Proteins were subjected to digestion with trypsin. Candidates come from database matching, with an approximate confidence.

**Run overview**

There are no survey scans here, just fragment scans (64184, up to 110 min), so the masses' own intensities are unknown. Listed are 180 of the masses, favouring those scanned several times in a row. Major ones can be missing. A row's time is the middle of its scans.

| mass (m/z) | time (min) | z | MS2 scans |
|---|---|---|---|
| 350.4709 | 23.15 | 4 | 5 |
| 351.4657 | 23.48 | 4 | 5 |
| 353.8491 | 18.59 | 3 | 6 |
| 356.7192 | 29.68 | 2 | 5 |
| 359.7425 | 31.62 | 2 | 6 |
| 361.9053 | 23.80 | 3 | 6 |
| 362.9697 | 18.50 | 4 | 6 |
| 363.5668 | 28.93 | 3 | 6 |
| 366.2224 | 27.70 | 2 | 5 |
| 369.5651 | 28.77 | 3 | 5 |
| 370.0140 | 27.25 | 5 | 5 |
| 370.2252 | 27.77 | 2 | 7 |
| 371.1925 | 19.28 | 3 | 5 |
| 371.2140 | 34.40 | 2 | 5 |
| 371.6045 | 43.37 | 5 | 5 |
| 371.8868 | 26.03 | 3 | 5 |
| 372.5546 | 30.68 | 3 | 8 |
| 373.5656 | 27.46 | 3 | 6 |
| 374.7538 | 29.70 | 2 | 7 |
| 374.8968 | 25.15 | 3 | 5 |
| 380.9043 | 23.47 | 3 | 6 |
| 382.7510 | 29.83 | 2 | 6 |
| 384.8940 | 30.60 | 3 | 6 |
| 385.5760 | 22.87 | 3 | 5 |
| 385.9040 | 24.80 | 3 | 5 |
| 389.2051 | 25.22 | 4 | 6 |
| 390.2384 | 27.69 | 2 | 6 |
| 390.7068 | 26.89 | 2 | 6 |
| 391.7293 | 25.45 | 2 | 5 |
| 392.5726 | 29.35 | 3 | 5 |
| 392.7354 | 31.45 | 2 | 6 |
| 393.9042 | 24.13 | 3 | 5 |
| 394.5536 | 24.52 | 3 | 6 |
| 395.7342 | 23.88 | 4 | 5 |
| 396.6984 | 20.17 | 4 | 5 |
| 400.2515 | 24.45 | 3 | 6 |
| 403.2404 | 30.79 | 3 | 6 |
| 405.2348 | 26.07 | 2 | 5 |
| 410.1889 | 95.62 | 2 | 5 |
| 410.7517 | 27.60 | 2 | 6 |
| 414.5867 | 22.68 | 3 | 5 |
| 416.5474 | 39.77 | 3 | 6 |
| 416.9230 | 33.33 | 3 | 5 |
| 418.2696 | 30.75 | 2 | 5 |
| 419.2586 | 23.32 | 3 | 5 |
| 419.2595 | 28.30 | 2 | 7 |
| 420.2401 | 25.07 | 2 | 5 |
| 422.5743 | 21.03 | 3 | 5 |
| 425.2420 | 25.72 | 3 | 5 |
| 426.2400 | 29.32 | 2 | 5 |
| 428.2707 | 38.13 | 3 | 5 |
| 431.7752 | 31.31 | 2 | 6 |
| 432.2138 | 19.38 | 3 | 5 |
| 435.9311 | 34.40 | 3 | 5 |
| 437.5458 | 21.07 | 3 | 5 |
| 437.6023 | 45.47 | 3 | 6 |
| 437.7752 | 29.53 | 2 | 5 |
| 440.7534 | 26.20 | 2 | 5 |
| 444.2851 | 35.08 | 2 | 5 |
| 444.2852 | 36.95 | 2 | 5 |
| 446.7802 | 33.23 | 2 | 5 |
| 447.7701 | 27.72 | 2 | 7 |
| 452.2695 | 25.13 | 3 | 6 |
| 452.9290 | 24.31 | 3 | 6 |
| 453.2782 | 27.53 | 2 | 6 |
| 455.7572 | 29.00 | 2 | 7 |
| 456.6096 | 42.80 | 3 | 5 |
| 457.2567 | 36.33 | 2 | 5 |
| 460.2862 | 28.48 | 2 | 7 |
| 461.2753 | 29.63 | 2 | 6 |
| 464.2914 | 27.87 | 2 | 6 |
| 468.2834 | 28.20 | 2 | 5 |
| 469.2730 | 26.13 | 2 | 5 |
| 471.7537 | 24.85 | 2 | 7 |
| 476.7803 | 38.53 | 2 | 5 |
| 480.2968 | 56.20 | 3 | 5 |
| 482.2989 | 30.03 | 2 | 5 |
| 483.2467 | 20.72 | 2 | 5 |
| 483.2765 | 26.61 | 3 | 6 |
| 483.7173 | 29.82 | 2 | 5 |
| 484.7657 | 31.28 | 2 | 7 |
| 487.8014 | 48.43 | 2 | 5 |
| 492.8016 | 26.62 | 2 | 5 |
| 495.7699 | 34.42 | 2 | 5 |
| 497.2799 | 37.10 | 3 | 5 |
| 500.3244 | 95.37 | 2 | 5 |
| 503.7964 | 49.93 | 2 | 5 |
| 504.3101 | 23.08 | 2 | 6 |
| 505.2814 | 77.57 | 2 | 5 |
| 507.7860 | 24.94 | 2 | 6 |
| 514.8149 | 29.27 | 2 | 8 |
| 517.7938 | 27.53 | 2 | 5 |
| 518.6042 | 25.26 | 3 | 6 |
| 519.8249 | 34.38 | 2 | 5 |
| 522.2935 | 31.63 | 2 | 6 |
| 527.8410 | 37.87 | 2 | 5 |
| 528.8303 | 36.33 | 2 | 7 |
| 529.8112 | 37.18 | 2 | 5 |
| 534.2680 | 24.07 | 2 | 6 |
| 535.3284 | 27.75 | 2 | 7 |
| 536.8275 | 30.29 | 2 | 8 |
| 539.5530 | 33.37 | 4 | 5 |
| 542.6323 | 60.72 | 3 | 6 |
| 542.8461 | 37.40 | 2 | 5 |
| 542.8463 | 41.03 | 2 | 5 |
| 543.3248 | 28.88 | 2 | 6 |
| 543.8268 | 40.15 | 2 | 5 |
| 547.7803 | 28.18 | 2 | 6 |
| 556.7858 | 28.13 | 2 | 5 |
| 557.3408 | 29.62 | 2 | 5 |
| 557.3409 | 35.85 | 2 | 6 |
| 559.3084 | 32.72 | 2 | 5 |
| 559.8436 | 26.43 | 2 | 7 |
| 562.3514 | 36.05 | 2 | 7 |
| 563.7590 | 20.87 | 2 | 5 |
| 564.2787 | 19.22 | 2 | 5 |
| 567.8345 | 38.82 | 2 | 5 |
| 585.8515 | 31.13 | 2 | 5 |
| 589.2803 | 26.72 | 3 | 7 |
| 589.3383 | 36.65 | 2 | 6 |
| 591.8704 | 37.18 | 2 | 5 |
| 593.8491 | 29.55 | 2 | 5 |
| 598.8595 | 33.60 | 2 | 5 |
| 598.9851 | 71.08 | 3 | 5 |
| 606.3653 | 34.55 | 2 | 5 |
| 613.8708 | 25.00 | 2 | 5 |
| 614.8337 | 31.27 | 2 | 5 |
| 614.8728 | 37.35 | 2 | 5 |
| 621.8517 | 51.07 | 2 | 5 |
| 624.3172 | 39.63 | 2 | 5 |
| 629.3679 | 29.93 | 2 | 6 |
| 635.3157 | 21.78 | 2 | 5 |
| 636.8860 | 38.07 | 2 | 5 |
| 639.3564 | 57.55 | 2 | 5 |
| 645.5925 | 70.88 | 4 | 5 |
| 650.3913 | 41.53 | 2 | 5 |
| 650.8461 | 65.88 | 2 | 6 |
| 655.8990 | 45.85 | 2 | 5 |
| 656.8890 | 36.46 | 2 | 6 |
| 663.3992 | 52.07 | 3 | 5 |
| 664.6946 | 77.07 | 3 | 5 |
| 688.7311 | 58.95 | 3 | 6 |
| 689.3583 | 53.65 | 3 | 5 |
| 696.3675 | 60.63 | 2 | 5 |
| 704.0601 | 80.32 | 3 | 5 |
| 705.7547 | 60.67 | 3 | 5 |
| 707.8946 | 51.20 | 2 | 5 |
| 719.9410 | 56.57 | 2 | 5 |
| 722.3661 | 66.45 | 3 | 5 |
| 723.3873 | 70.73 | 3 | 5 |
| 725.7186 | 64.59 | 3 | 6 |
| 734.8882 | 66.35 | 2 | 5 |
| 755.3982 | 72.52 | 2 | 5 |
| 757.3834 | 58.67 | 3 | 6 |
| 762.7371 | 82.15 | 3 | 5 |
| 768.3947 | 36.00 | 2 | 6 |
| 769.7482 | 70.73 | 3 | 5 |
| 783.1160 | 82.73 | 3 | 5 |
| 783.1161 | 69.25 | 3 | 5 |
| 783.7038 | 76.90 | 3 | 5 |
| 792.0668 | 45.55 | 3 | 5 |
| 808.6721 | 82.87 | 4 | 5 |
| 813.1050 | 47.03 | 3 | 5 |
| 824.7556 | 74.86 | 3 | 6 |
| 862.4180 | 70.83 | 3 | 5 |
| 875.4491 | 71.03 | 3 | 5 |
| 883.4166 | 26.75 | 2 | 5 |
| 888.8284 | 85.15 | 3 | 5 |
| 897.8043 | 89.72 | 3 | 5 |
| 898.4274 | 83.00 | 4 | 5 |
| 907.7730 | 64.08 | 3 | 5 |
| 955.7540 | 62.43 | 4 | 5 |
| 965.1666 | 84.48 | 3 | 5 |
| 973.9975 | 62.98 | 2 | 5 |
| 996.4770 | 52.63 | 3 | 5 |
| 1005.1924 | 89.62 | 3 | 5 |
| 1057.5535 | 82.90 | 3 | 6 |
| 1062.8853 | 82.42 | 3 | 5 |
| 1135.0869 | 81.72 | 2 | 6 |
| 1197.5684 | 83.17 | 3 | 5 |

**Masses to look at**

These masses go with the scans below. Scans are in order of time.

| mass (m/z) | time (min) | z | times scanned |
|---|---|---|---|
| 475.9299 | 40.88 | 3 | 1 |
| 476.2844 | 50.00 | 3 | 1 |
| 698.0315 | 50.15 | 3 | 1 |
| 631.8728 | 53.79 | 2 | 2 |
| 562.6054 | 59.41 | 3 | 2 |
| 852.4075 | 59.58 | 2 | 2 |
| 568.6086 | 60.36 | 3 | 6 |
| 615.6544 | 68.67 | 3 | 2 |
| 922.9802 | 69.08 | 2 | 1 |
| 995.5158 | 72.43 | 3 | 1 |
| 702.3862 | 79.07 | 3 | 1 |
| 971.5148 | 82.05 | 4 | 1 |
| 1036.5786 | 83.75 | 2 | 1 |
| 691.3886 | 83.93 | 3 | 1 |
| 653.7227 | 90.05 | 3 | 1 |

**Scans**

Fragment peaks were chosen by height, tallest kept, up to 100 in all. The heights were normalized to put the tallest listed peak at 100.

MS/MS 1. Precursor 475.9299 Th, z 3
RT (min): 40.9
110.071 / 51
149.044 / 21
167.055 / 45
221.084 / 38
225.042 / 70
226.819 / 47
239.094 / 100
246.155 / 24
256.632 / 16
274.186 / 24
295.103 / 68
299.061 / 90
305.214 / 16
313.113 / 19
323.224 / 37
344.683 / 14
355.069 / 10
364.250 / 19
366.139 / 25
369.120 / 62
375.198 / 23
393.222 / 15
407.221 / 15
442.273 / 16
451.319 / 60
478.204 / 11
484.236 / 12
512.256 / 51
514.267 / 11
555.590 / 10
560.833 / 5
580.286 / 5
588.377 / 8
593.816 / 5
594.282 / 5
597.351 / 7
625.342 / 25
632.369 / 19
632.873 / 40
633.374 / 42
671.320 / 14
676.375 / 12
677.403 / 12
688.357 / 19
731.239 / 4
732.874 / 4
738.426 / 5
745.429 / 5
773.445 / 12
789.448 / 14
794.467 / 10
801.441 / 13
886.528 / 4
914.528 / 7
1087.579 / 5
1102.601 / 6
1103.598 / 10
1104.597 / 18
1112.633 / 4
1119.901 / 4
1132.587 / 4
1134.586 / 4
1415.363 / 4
Match: (tmtpro)-Q(-nh3)GQSLLHEAR (35%); (tmtpro)-QGQ(-nh3)SLLHEAR (35%)
Peak assignments (top candidate): 246.155 y2; 375.198 y3; 512.256 y4; 256.632 y4++; 625.342 y5; 738.426 y6; 688.357 b4; 801.441 b5; 914.528 b6; 773.445 a5; 886.528 a6; 110.071 Imm-H; 305.214 tag ion

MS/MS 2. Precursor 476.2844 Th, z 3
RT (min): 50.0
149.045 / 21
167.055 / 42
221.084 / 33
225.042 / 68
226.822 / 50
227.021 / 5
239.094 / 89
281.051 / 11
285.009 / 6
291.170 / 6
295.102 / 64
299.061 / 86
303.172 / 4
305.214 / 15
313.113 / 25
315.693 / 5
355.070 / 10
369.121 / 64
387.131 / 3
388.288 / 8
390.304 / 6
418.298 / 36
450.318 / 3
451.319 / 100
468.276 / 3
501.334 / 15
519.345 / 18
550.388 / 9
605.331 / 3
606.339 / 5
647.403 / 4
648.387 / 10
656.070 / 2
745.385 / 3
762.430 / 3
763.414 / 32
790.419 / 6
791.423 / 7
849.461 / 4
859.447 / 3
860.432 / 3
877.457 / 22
Match: (tmtpro)-LTEDNVK(tmtpro) (99%)
Peak assignments: 451.319 y1; 550.388 y2; 418.298 b1; 519.345 b2; 648.387 b3; 763.414 b4; 877.457 b5; 647.403 y3-NH3; 762.430 y4-NH3; 501.334 b2-H2O; 859.447 b5-H2O; 860.432 b5-NH3; 390.304 a1; 849.461 a5; 305.214 tag ion

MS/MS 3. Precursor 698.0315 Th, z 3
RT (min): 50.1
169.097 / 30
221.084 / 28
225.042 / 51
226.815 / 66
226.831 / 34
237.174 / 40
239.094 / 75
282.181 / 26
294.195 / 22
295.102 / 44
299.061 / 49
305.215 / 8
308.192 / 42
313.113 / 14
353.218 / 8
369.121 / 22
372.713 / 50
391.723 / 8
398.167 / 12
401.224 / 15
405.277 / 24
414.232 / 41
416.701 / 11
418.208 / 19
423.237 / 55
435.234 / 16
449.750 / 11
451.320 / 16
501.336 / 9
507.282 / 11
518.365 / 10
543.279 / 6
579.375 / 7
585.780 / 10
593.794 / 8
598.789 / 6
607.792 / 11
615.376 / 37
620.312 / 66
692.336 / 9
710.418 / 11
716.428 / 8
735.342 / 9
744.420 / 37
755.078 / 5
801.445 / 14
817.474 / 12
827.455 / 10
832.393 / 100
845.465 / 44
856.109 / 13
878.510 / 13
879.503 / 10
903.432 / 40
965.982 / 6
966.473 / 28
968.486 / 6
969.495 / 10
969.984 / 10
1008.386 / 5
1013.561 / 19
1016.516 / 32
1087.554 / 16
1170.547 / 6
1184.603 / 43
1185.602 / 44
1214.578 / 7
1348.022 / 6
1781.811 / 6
Match: (tmtpro)-DRYENMTPAMQK(tmtpro) (90%)
Peak assignments: 451.320 y1; 579.375 y2; 710.418 y3; 878.510 y5; 1214.578 b7; 607.792 b7++; 598.789 b7-H2O++; 305.215 tag ion

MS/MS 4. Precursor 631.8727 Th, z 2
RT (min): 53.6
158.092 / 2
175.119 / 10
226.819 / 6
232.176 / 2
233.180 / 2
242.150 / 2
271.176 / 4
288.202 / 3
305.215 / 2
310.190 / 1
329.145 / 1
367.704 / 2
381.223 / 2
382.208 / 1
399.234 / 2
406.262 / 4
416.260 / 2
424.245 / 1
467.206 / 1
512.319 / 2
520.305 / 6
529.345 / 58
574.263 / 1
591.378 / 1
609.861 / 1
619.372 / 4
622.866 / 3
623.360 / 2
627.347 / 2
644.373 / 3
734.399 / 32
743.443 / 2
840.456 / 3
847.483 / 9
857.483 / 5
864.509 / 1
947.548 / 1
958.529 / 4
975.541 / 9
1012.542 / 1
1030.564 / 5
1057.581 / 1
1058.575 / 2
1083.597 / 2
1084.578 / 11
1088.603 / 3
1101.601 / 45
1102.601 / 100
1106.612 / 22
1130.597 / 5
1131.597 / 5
Match: (tmtpro)-TNVDLQIR (99%)
Peak assignments: 175.119 y1; 288.202 y2; 416.260 y3; 529.345 y4; 644.373 y5; 743.443 y6; 857.483 y7; 406.262 b1; 520.305 b2; 619.372 b3; 734.399 b4; 847.483 b5; 975.541 b6; 158.092 y1-NH3; 271.176 y2-NH3; 399.234 y3-NH3; 512.319 y4-NH3; 627.347 y5-NH3; 840.456 y7-NH3; 591.378 a3; 947.548 a6; 622.866 prec-H2O++; 623.360 prec-NH3++; 242.150 internal-LQ; 329.145 internal-NVD; 305.215 tag ion

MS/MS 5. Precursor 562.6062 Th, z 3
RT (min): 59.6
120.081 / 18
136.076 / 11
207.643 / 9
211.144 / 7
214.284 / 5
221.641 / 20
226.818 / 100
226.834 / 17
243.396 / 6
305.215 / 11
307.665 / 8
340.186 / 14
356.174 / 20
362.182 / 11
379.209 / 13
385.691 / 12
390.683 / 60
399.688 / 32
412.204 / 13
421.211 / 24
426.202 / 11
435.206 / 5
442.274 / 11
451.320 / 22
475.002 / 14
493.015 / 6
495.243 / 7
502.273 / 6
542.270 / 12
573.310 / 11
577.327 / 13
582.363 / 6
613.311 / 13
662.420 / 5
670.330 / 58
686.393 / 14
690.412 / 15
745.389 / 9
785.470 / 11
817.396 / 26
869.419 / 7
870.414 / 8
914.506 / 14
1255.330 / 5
Match: (tmtpro)-HGDD(-h2o)SAFGAYFGR (75%); (tmtpro)-HGD(-h2o)DSAFGAYFGR (10%)
Peak assignments (top candidate): 379.209 y3; 542.270 y4; 613.311 y5; 670.330 y6; 817.396 y7; 442.274 b1; 221.641 b1++; 307.665 b3++; 356.174 b4++; 399.688 b5++; 435.206 b6++; 362.182 y3-NH3; 390.683 b5-H2O++; 426.202 b6-H2O++; 120.081 Imm-F; 136.076 Imm-Y; 305.215 tag ion

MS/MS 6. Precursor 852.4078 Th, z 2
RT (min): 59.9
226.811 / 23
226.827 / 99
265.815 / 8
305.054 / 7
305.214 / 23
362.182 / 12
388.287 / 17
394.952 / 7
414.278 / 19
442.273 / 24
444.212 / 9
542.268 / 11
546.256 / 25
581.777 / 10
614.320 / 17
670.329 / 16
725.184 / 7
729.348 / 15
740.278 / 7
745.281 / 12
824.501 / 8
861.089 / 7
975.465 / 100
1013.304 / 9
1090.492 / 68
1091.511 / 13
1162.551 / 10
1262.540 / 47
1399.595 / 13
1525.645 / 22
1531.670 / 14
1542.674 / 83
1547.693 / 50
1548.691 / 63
Match: (tmtpro)-HGDDSAFGAYFGR (99%)
Peak assignments: 542.268 y4; 670.329 y6; 975.465 y9; 1090.492 y10; 1262.540 y12; 442.273 b1; 614.320 b3; 729.348 b4; 444.212 b6++; 1091.511 b8; 546.256 b8++; 1162.551 b9; 581.777 b9++; 362.182 y3-NH3; 414.278 a1; 305.214 tag ion

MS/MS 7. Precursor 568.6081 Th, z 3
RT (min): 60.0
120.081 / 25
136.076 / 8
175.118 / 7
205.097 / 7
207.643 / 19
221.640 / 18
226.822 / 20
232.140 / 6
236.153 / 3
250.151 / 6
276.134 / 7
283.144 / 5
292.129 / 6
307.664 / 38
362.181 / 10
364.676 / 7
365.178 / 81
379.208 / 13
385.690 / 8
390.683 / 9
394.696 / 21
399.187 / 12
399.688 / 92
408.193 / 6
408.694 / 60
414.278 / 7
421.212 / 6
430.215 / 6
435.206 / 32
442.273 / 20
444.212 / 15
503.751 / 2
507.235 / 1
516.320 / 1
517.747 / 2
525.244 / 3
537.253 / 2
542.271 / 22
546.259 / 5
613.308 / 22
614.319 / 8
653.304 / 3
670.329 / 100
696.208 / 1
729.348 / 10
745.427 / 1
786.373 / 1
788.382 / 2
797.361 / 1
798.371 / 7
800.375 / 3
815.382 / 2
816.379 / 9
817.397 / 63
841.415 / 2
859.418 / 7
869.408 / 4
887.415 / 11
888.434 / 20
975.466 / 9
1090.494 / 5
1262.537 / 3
Same neutral mass as scan 6, in a different charge state and at about the same time. Shared peaks include that scan's b4, b6++, b8++, y4, y6, y9, y10 and y12.
Match: (tmtpro)-HGDDSAFGAYFGR (99%)
Peak assignments: 175.118 y1; 232.140 y2; 379.208 y3; 542.271 y4; 613.308 y5; 670.329 y6; 817.397 y7; 888.434 y8; 975.466 y9; 1090.494 y10; 1262.537 y12; 442.273 b1; 221.640 b1++; 250.151 b2++; 614.319 b3; 307.664 b3++; 729.348 b4; 365.178 b4++; 816.379 b5; 408.694 b5++; 887.415 b6; 444.212 b6++; 517.747 b7++; 546.259 b8++; 362.181 y3-NH3; 525.244 y4-NH3; 653.304 y6-NH3; 800.375 y7-NH3; 798.371 b5-H2O; 399.688 b5-H2O++; 869.408 b6-H2O; 435.206 b6-H2O++; 537.253 b8-H2O++; 414.278 a1; 788.382 a5; 859.418 a6; 205.097 internal-FG; 276.134 internal-AFG; 292.129 internal-GAY; 120.081 Imm-F; 136.076 Imm-Y

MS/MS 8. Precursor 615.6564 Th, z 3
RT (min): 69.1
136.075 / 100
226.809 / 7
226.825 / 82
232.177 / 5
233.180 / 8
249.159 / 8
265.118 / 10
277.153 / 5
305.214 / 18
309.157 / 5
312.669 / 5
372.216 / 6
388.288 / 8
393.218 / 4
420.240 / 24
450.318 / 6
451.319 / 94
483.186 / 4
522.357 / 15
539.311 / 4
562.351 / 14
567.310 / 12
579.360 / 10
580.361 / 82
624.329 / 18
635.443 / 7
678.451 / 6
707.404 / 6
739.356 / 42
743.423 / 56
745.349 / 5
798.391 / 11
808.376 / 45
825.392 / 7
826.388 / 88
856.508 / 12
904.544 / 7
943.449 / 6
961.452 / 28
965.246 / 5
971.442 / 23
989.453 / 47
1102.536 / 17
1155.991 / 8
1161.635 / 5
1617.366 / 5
Match: (tmtpro)-DFGDSYLYEK(tmtpro) (99%)
Peak assignments: 451.319 y1; 580.361 y2; 743.423 y3; 372.216 y3++; 856.508 y4; 420.240 b1; 567.310 b2; 624.329 b3; 739.356 b4; 826.388 b5; 989.453 b6; 1102.536 b7; 562.351 y2-H2O; 808.376 b5-H2O; 971.442 b6-H2O; 539.311 a2; 798.391 a5; 961.452 a6; 249.159 internal-YL-CO; 277.153 internal-YL; 136.075 Imm-Y; 305.214 tag ion

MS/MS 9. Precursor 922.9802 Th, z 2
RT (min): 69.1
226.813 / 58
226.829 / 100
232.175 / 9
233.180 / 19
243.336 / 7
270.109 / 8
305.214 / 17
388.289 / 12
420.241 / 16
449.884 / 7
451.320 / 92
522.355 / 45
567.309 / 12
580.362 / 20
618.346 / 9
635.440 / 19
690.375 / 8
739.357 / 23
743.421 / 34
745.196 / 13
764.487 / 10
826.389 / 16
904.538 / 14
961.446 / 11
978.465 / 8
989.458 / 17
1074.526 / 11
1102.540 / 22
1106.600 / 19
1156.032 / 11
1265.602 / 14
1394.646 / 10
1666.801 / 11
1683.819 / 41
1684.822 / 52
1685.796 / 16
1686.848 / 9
The same neutral mass as scan 8, at another charge and at about the same time. Shared peaks include scan 8's b2, b4, b5, b6, b7, y1, y2 and y3.
Match: (tmtpro)-DFGDSYLYEK(tmtpro) (99%)
Peak assignments: 451.320 y1; 580.362 y2; 743.421 y3; 1106.600 y6; 420.241 b1; 567.309 b2; 739.357 b4; 826.389 b5; 989.458 b6; 1102.540 b7; 1265.602 b8; 1394.646 b9; 305.214 tag ion

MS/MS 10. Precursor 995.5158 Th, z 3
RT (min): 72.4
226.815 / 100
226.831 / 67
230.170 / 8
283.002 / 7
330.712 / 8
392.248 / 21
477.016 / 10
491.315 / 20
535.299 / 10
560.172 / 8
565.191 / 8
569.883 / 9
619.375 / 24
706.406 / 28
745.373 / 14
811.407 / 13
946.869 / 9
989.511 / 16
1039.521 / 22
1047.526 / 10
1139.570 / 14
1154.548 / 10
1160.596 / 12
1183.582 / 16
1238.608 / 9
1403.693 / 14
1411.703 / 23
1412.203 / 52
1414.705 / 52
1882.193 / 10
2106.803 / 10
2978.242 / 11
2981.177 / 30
Match: (tmtpro)-SVQSPSGYASK(tmtpro)EDEVFEFNVR selected as M+1 (99%)
Peak assignments: 535.299 y4; 811.407 y6; 1039.521 y8; 1154.548 y9; 1047.526 y15++; 1139.570 y17++; 392.248 b1; 491.315 b2; 619.375 b3; 706.406 b4; 1160.596 b16++; 1238.608 y19-NH3++; 989.511 prec-NH3+++

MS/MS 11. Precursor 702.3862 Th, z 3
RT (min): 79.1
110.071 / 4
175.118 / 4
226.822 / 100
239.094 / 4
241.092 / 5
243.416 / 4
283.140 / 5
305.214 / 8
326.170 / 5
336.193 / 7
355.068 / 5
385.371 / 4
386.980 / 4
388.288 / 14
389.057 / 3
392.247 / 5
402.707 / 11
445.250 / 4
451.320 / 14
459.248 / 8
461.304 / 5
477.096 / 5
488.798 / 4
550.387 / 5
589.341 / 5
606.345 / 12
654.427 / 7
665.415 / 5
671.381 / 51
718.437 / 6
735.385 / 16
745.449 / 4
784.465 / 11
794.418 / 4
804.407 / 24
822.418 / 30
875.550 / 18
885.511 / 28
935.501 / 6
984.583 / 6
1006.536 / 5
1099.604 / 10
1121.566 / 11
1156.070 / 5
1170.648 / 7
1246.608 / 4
Match: (tmtpro)-SVDESLADVTLPANLTR (99%)
Peak assignments: 175.118 y1; 671.381 y6; 336.193 y6++; 784.465 y7; 885.511 y8; 984.583 y9; 1099.604 y10; 1170.648 y11; 392.247 b1; 606.345 b3; 735.385 b4; 822.418 b5; 935.501 b6; 1006.536 b7; 1121.566 b8; 804.407 b5-H2O; 794.418 a5; 283.140 internal-PAN; 305.214 tag ion

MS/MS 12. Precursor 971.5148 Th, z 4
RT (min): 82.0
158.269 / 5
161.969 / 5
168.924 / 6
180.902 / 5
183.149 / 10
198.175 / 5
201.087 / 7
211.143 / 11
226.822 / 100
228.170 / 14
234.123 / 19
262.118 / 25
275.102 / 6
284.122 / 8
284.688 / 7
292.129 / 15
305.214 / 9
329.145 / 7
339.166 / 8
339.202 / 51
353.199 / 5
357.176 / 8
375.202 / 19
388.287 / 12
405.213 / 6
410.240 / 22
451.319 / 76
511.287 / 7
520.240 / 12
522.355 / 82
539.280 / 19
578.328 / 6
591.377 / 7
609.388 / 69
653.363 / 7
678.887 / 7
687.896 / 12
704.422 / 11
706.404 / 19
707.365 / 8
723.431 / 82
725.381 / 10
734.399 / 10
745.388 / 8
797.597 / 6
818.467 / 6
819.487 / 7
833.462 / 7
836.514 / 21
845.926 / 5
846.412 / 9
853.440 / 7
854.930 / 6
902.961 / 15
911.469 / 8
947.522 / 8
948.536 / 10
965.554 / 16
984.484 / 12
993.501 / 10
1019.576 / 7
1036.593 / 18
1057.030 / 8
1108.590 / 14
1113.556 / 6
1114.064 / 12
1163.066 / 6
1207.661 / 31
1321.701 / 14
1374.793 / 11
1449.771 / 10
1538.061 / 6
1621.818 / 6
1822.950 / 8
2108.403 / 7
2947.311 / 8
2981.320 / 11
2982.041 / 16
Match: NFIEGDK(tmtpro)VNQGDSLYQIDPAPLQAELNSAK(tmtpro) (99%)
Peak assignments: 451.319 y1; 522.355 y2; 609.388 y3; 723.431 y4; 836.514 y5; 965.554 y6; 1036.593 y7; 1374.793 y10; 687.896 y10++; 262.118 b2; 375.202 b3; 1108.590 b7; 1207.661 b8; 1321.701 b9; 1449.771 b10; 725.381 b10++; 1621.818 b12; 854.930 b13++; 911.469 b14++; 1057.030 b16++; 1113.556 b17++; 591.377 y3-H2O; 706.404 y4-NH3; 819.487 y5-NH3; 948.536 y6-NH3; 1019.576 y7-NH3; 678.887 y10-H2O++; 745.388 b11-NH3++; 845.926 b13-H2O++; 846.412 b13-NH3++; 902.961 b14-NH3++; 984.484 b15-NH3++; 234.123 a2; 183.149 internal-PL-CO; 201.087 internal-AE; 211.143 internal-PL; 284.122 internal-DPA; 292.129 internal-YQ; 329.145 internal-QAE; 339.202 internal-PLQ; 357.176 internal-QID; 405.213 internal-LYQ; 410.240 internal-APLQ; 520.240 internal-YQID; 539.280 internal-PLQAE; 578.328 internal-PAPLQA; 704.422 internal-GDK(tmtpro)V; 734.399 internal-EGDK(tmtpro); 305.214 tag ion; 1114.064 b17++ iso1

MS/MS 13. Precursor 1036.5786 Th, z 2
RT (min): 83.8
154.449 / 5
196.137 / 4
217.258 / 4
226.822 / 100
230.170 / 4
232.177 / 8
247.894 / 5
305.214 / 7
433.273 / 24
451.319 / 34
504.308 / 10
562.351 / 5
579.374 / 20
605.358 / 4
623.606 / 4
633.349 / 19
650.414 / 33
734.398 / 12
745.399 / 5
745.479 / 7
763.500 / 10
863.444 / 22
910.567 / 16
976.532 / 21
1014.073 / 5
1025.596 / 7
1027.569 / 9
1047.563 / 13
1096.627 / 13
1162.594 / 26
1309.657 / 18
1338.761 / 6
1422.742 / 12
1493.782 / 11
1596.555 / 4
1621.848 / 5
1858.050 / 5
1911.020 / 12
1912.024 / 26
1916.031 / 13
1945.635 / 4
Match: (tmtpro)-QAETEIADFIAQK(tmtpro) (99%)
Peak assignments: 451.319 y1; 579.374 y2; 650.414 y3; 763.500 y4; 910.567 y5; 1025.596 y6; 1096.627 y7; 605.358 y8++; 1338.761 y9; 433.273 b1; 504.308 b2; 633.349 b3; 734.398 b4; 863.444 b5; 976.532 b6; 1047.563 b7; 1162.594 b8; 1309.657 b9; 1422.742 b10; 1493.782 b11; 1621.848 b12; 562.351 y2-NH3; 1027.569 prec-H2O++; 305.214 tag ion

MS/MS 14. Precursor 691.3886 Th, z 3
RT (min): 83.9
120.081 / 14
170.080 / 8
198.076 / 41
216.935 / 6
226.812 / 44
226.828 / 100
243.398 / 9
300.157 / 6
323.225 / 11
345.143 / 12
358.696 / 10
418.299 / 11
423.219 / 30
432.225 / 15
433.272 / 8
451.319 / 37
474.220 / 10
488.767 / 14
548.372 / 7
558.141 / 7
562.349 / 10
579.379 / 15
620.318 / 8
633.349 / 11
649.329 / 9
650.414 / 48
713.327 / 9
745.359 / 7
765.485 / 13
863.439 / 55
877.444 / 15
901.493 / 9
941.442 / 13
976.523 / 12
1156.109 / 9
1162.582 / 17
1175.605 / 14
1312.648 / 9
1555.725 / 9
The same neutral mass as scan 13, at another charge and at about the same time. Recurring here: that scan's b1, b3, b5, b6, b8, y1, y2 and y3.
Match: (tmtpro)-QAETEIADFIAQK(tmtpro) (99%)
Peak assignments: 451.319 y1; 579.379 y2; 650.414 y3; 433.272 b1; 633.349 b3; 863.439 b5; 976.523 b6; 1162.582 b8; 562.349 y2-NH3; 300.157 internal-IAD; 120.081 Imm-F

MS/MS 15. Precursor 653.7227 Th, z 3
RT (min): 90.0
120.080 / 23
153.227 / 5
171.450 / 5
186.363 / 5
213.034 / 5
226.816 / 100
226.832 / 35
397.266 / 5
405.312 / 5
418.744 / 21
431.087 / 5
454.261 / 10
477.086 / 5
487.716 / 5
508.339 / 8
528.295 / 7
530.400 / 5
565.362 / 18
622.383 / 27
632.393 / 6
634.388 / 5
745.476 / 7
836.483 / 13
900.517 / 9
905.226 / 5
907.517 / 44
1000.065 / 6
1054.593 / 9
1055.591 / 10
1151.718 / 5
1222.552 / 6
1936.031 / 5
Match: (tmtpro)-IVDFGAFVAIGGGK(tmtpro) (99%)
Peak assignments: 508.339 y2; 565.362 y3; 622.383 y4; 632.393 b3; 836.483 b5; 907.517 b6; 1054.593 b7; 120.080 Imm-F; 1055.591 b7 iso1

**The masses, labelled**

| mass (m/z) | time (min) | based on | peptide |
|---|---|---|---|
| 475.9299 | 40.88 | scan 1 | (tmtpro)-Q(-nh3)GQSLLHEAR (only a guess) |
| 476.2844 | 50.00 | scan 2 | (tmtpro)-LTEDNVK(tmtpro) |
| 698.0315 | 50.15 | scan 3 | (tmtpro)-DRYENMTPAMQK(tmtpro) |
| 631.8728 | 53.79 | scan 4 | (tmtpro)-TNVDLQIR |
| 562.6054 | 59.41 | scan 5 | (tmtpro)-HGDD(-h2o)SAFGAYFGR (site uncertain) |
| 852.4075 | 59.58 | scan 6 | (tmtpro)-HGDDSAFGAYFGR |
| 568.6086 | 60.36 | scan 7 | (tmtpro)-HGDDSAFGAYFGR |
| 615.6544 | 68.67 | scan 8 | (tmtpro)-DFGDSYLYEK(tmtpro) |
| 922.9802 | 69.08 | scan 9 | (tmtpro)-DFGDSYLYEK(tmtpro) |
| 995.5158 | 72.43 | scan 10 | (tmtpro)-SVQSPSGYASK(tmtpro)EDEVFEFNVR selected as M+1 |
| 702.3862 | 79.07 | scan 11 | (tmtpro)-SVDESLADVTLPANLTR |
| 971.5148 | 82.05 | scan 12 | NFIEGDK(tmtpro)VNQGDSLYQIDPAPLQAELNSAK(tmtpro) |
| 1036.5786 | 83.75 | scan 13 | (tmtpro)-QAETEIADFIAQK(tmtpro) |
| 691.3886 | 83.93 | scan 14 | (tmtpro)-QAETEIADFIAQK(tmtpro) |
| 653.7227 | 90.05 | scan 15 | (tmtpro)-IVDFGAFVAIGGGK(tmtpro) |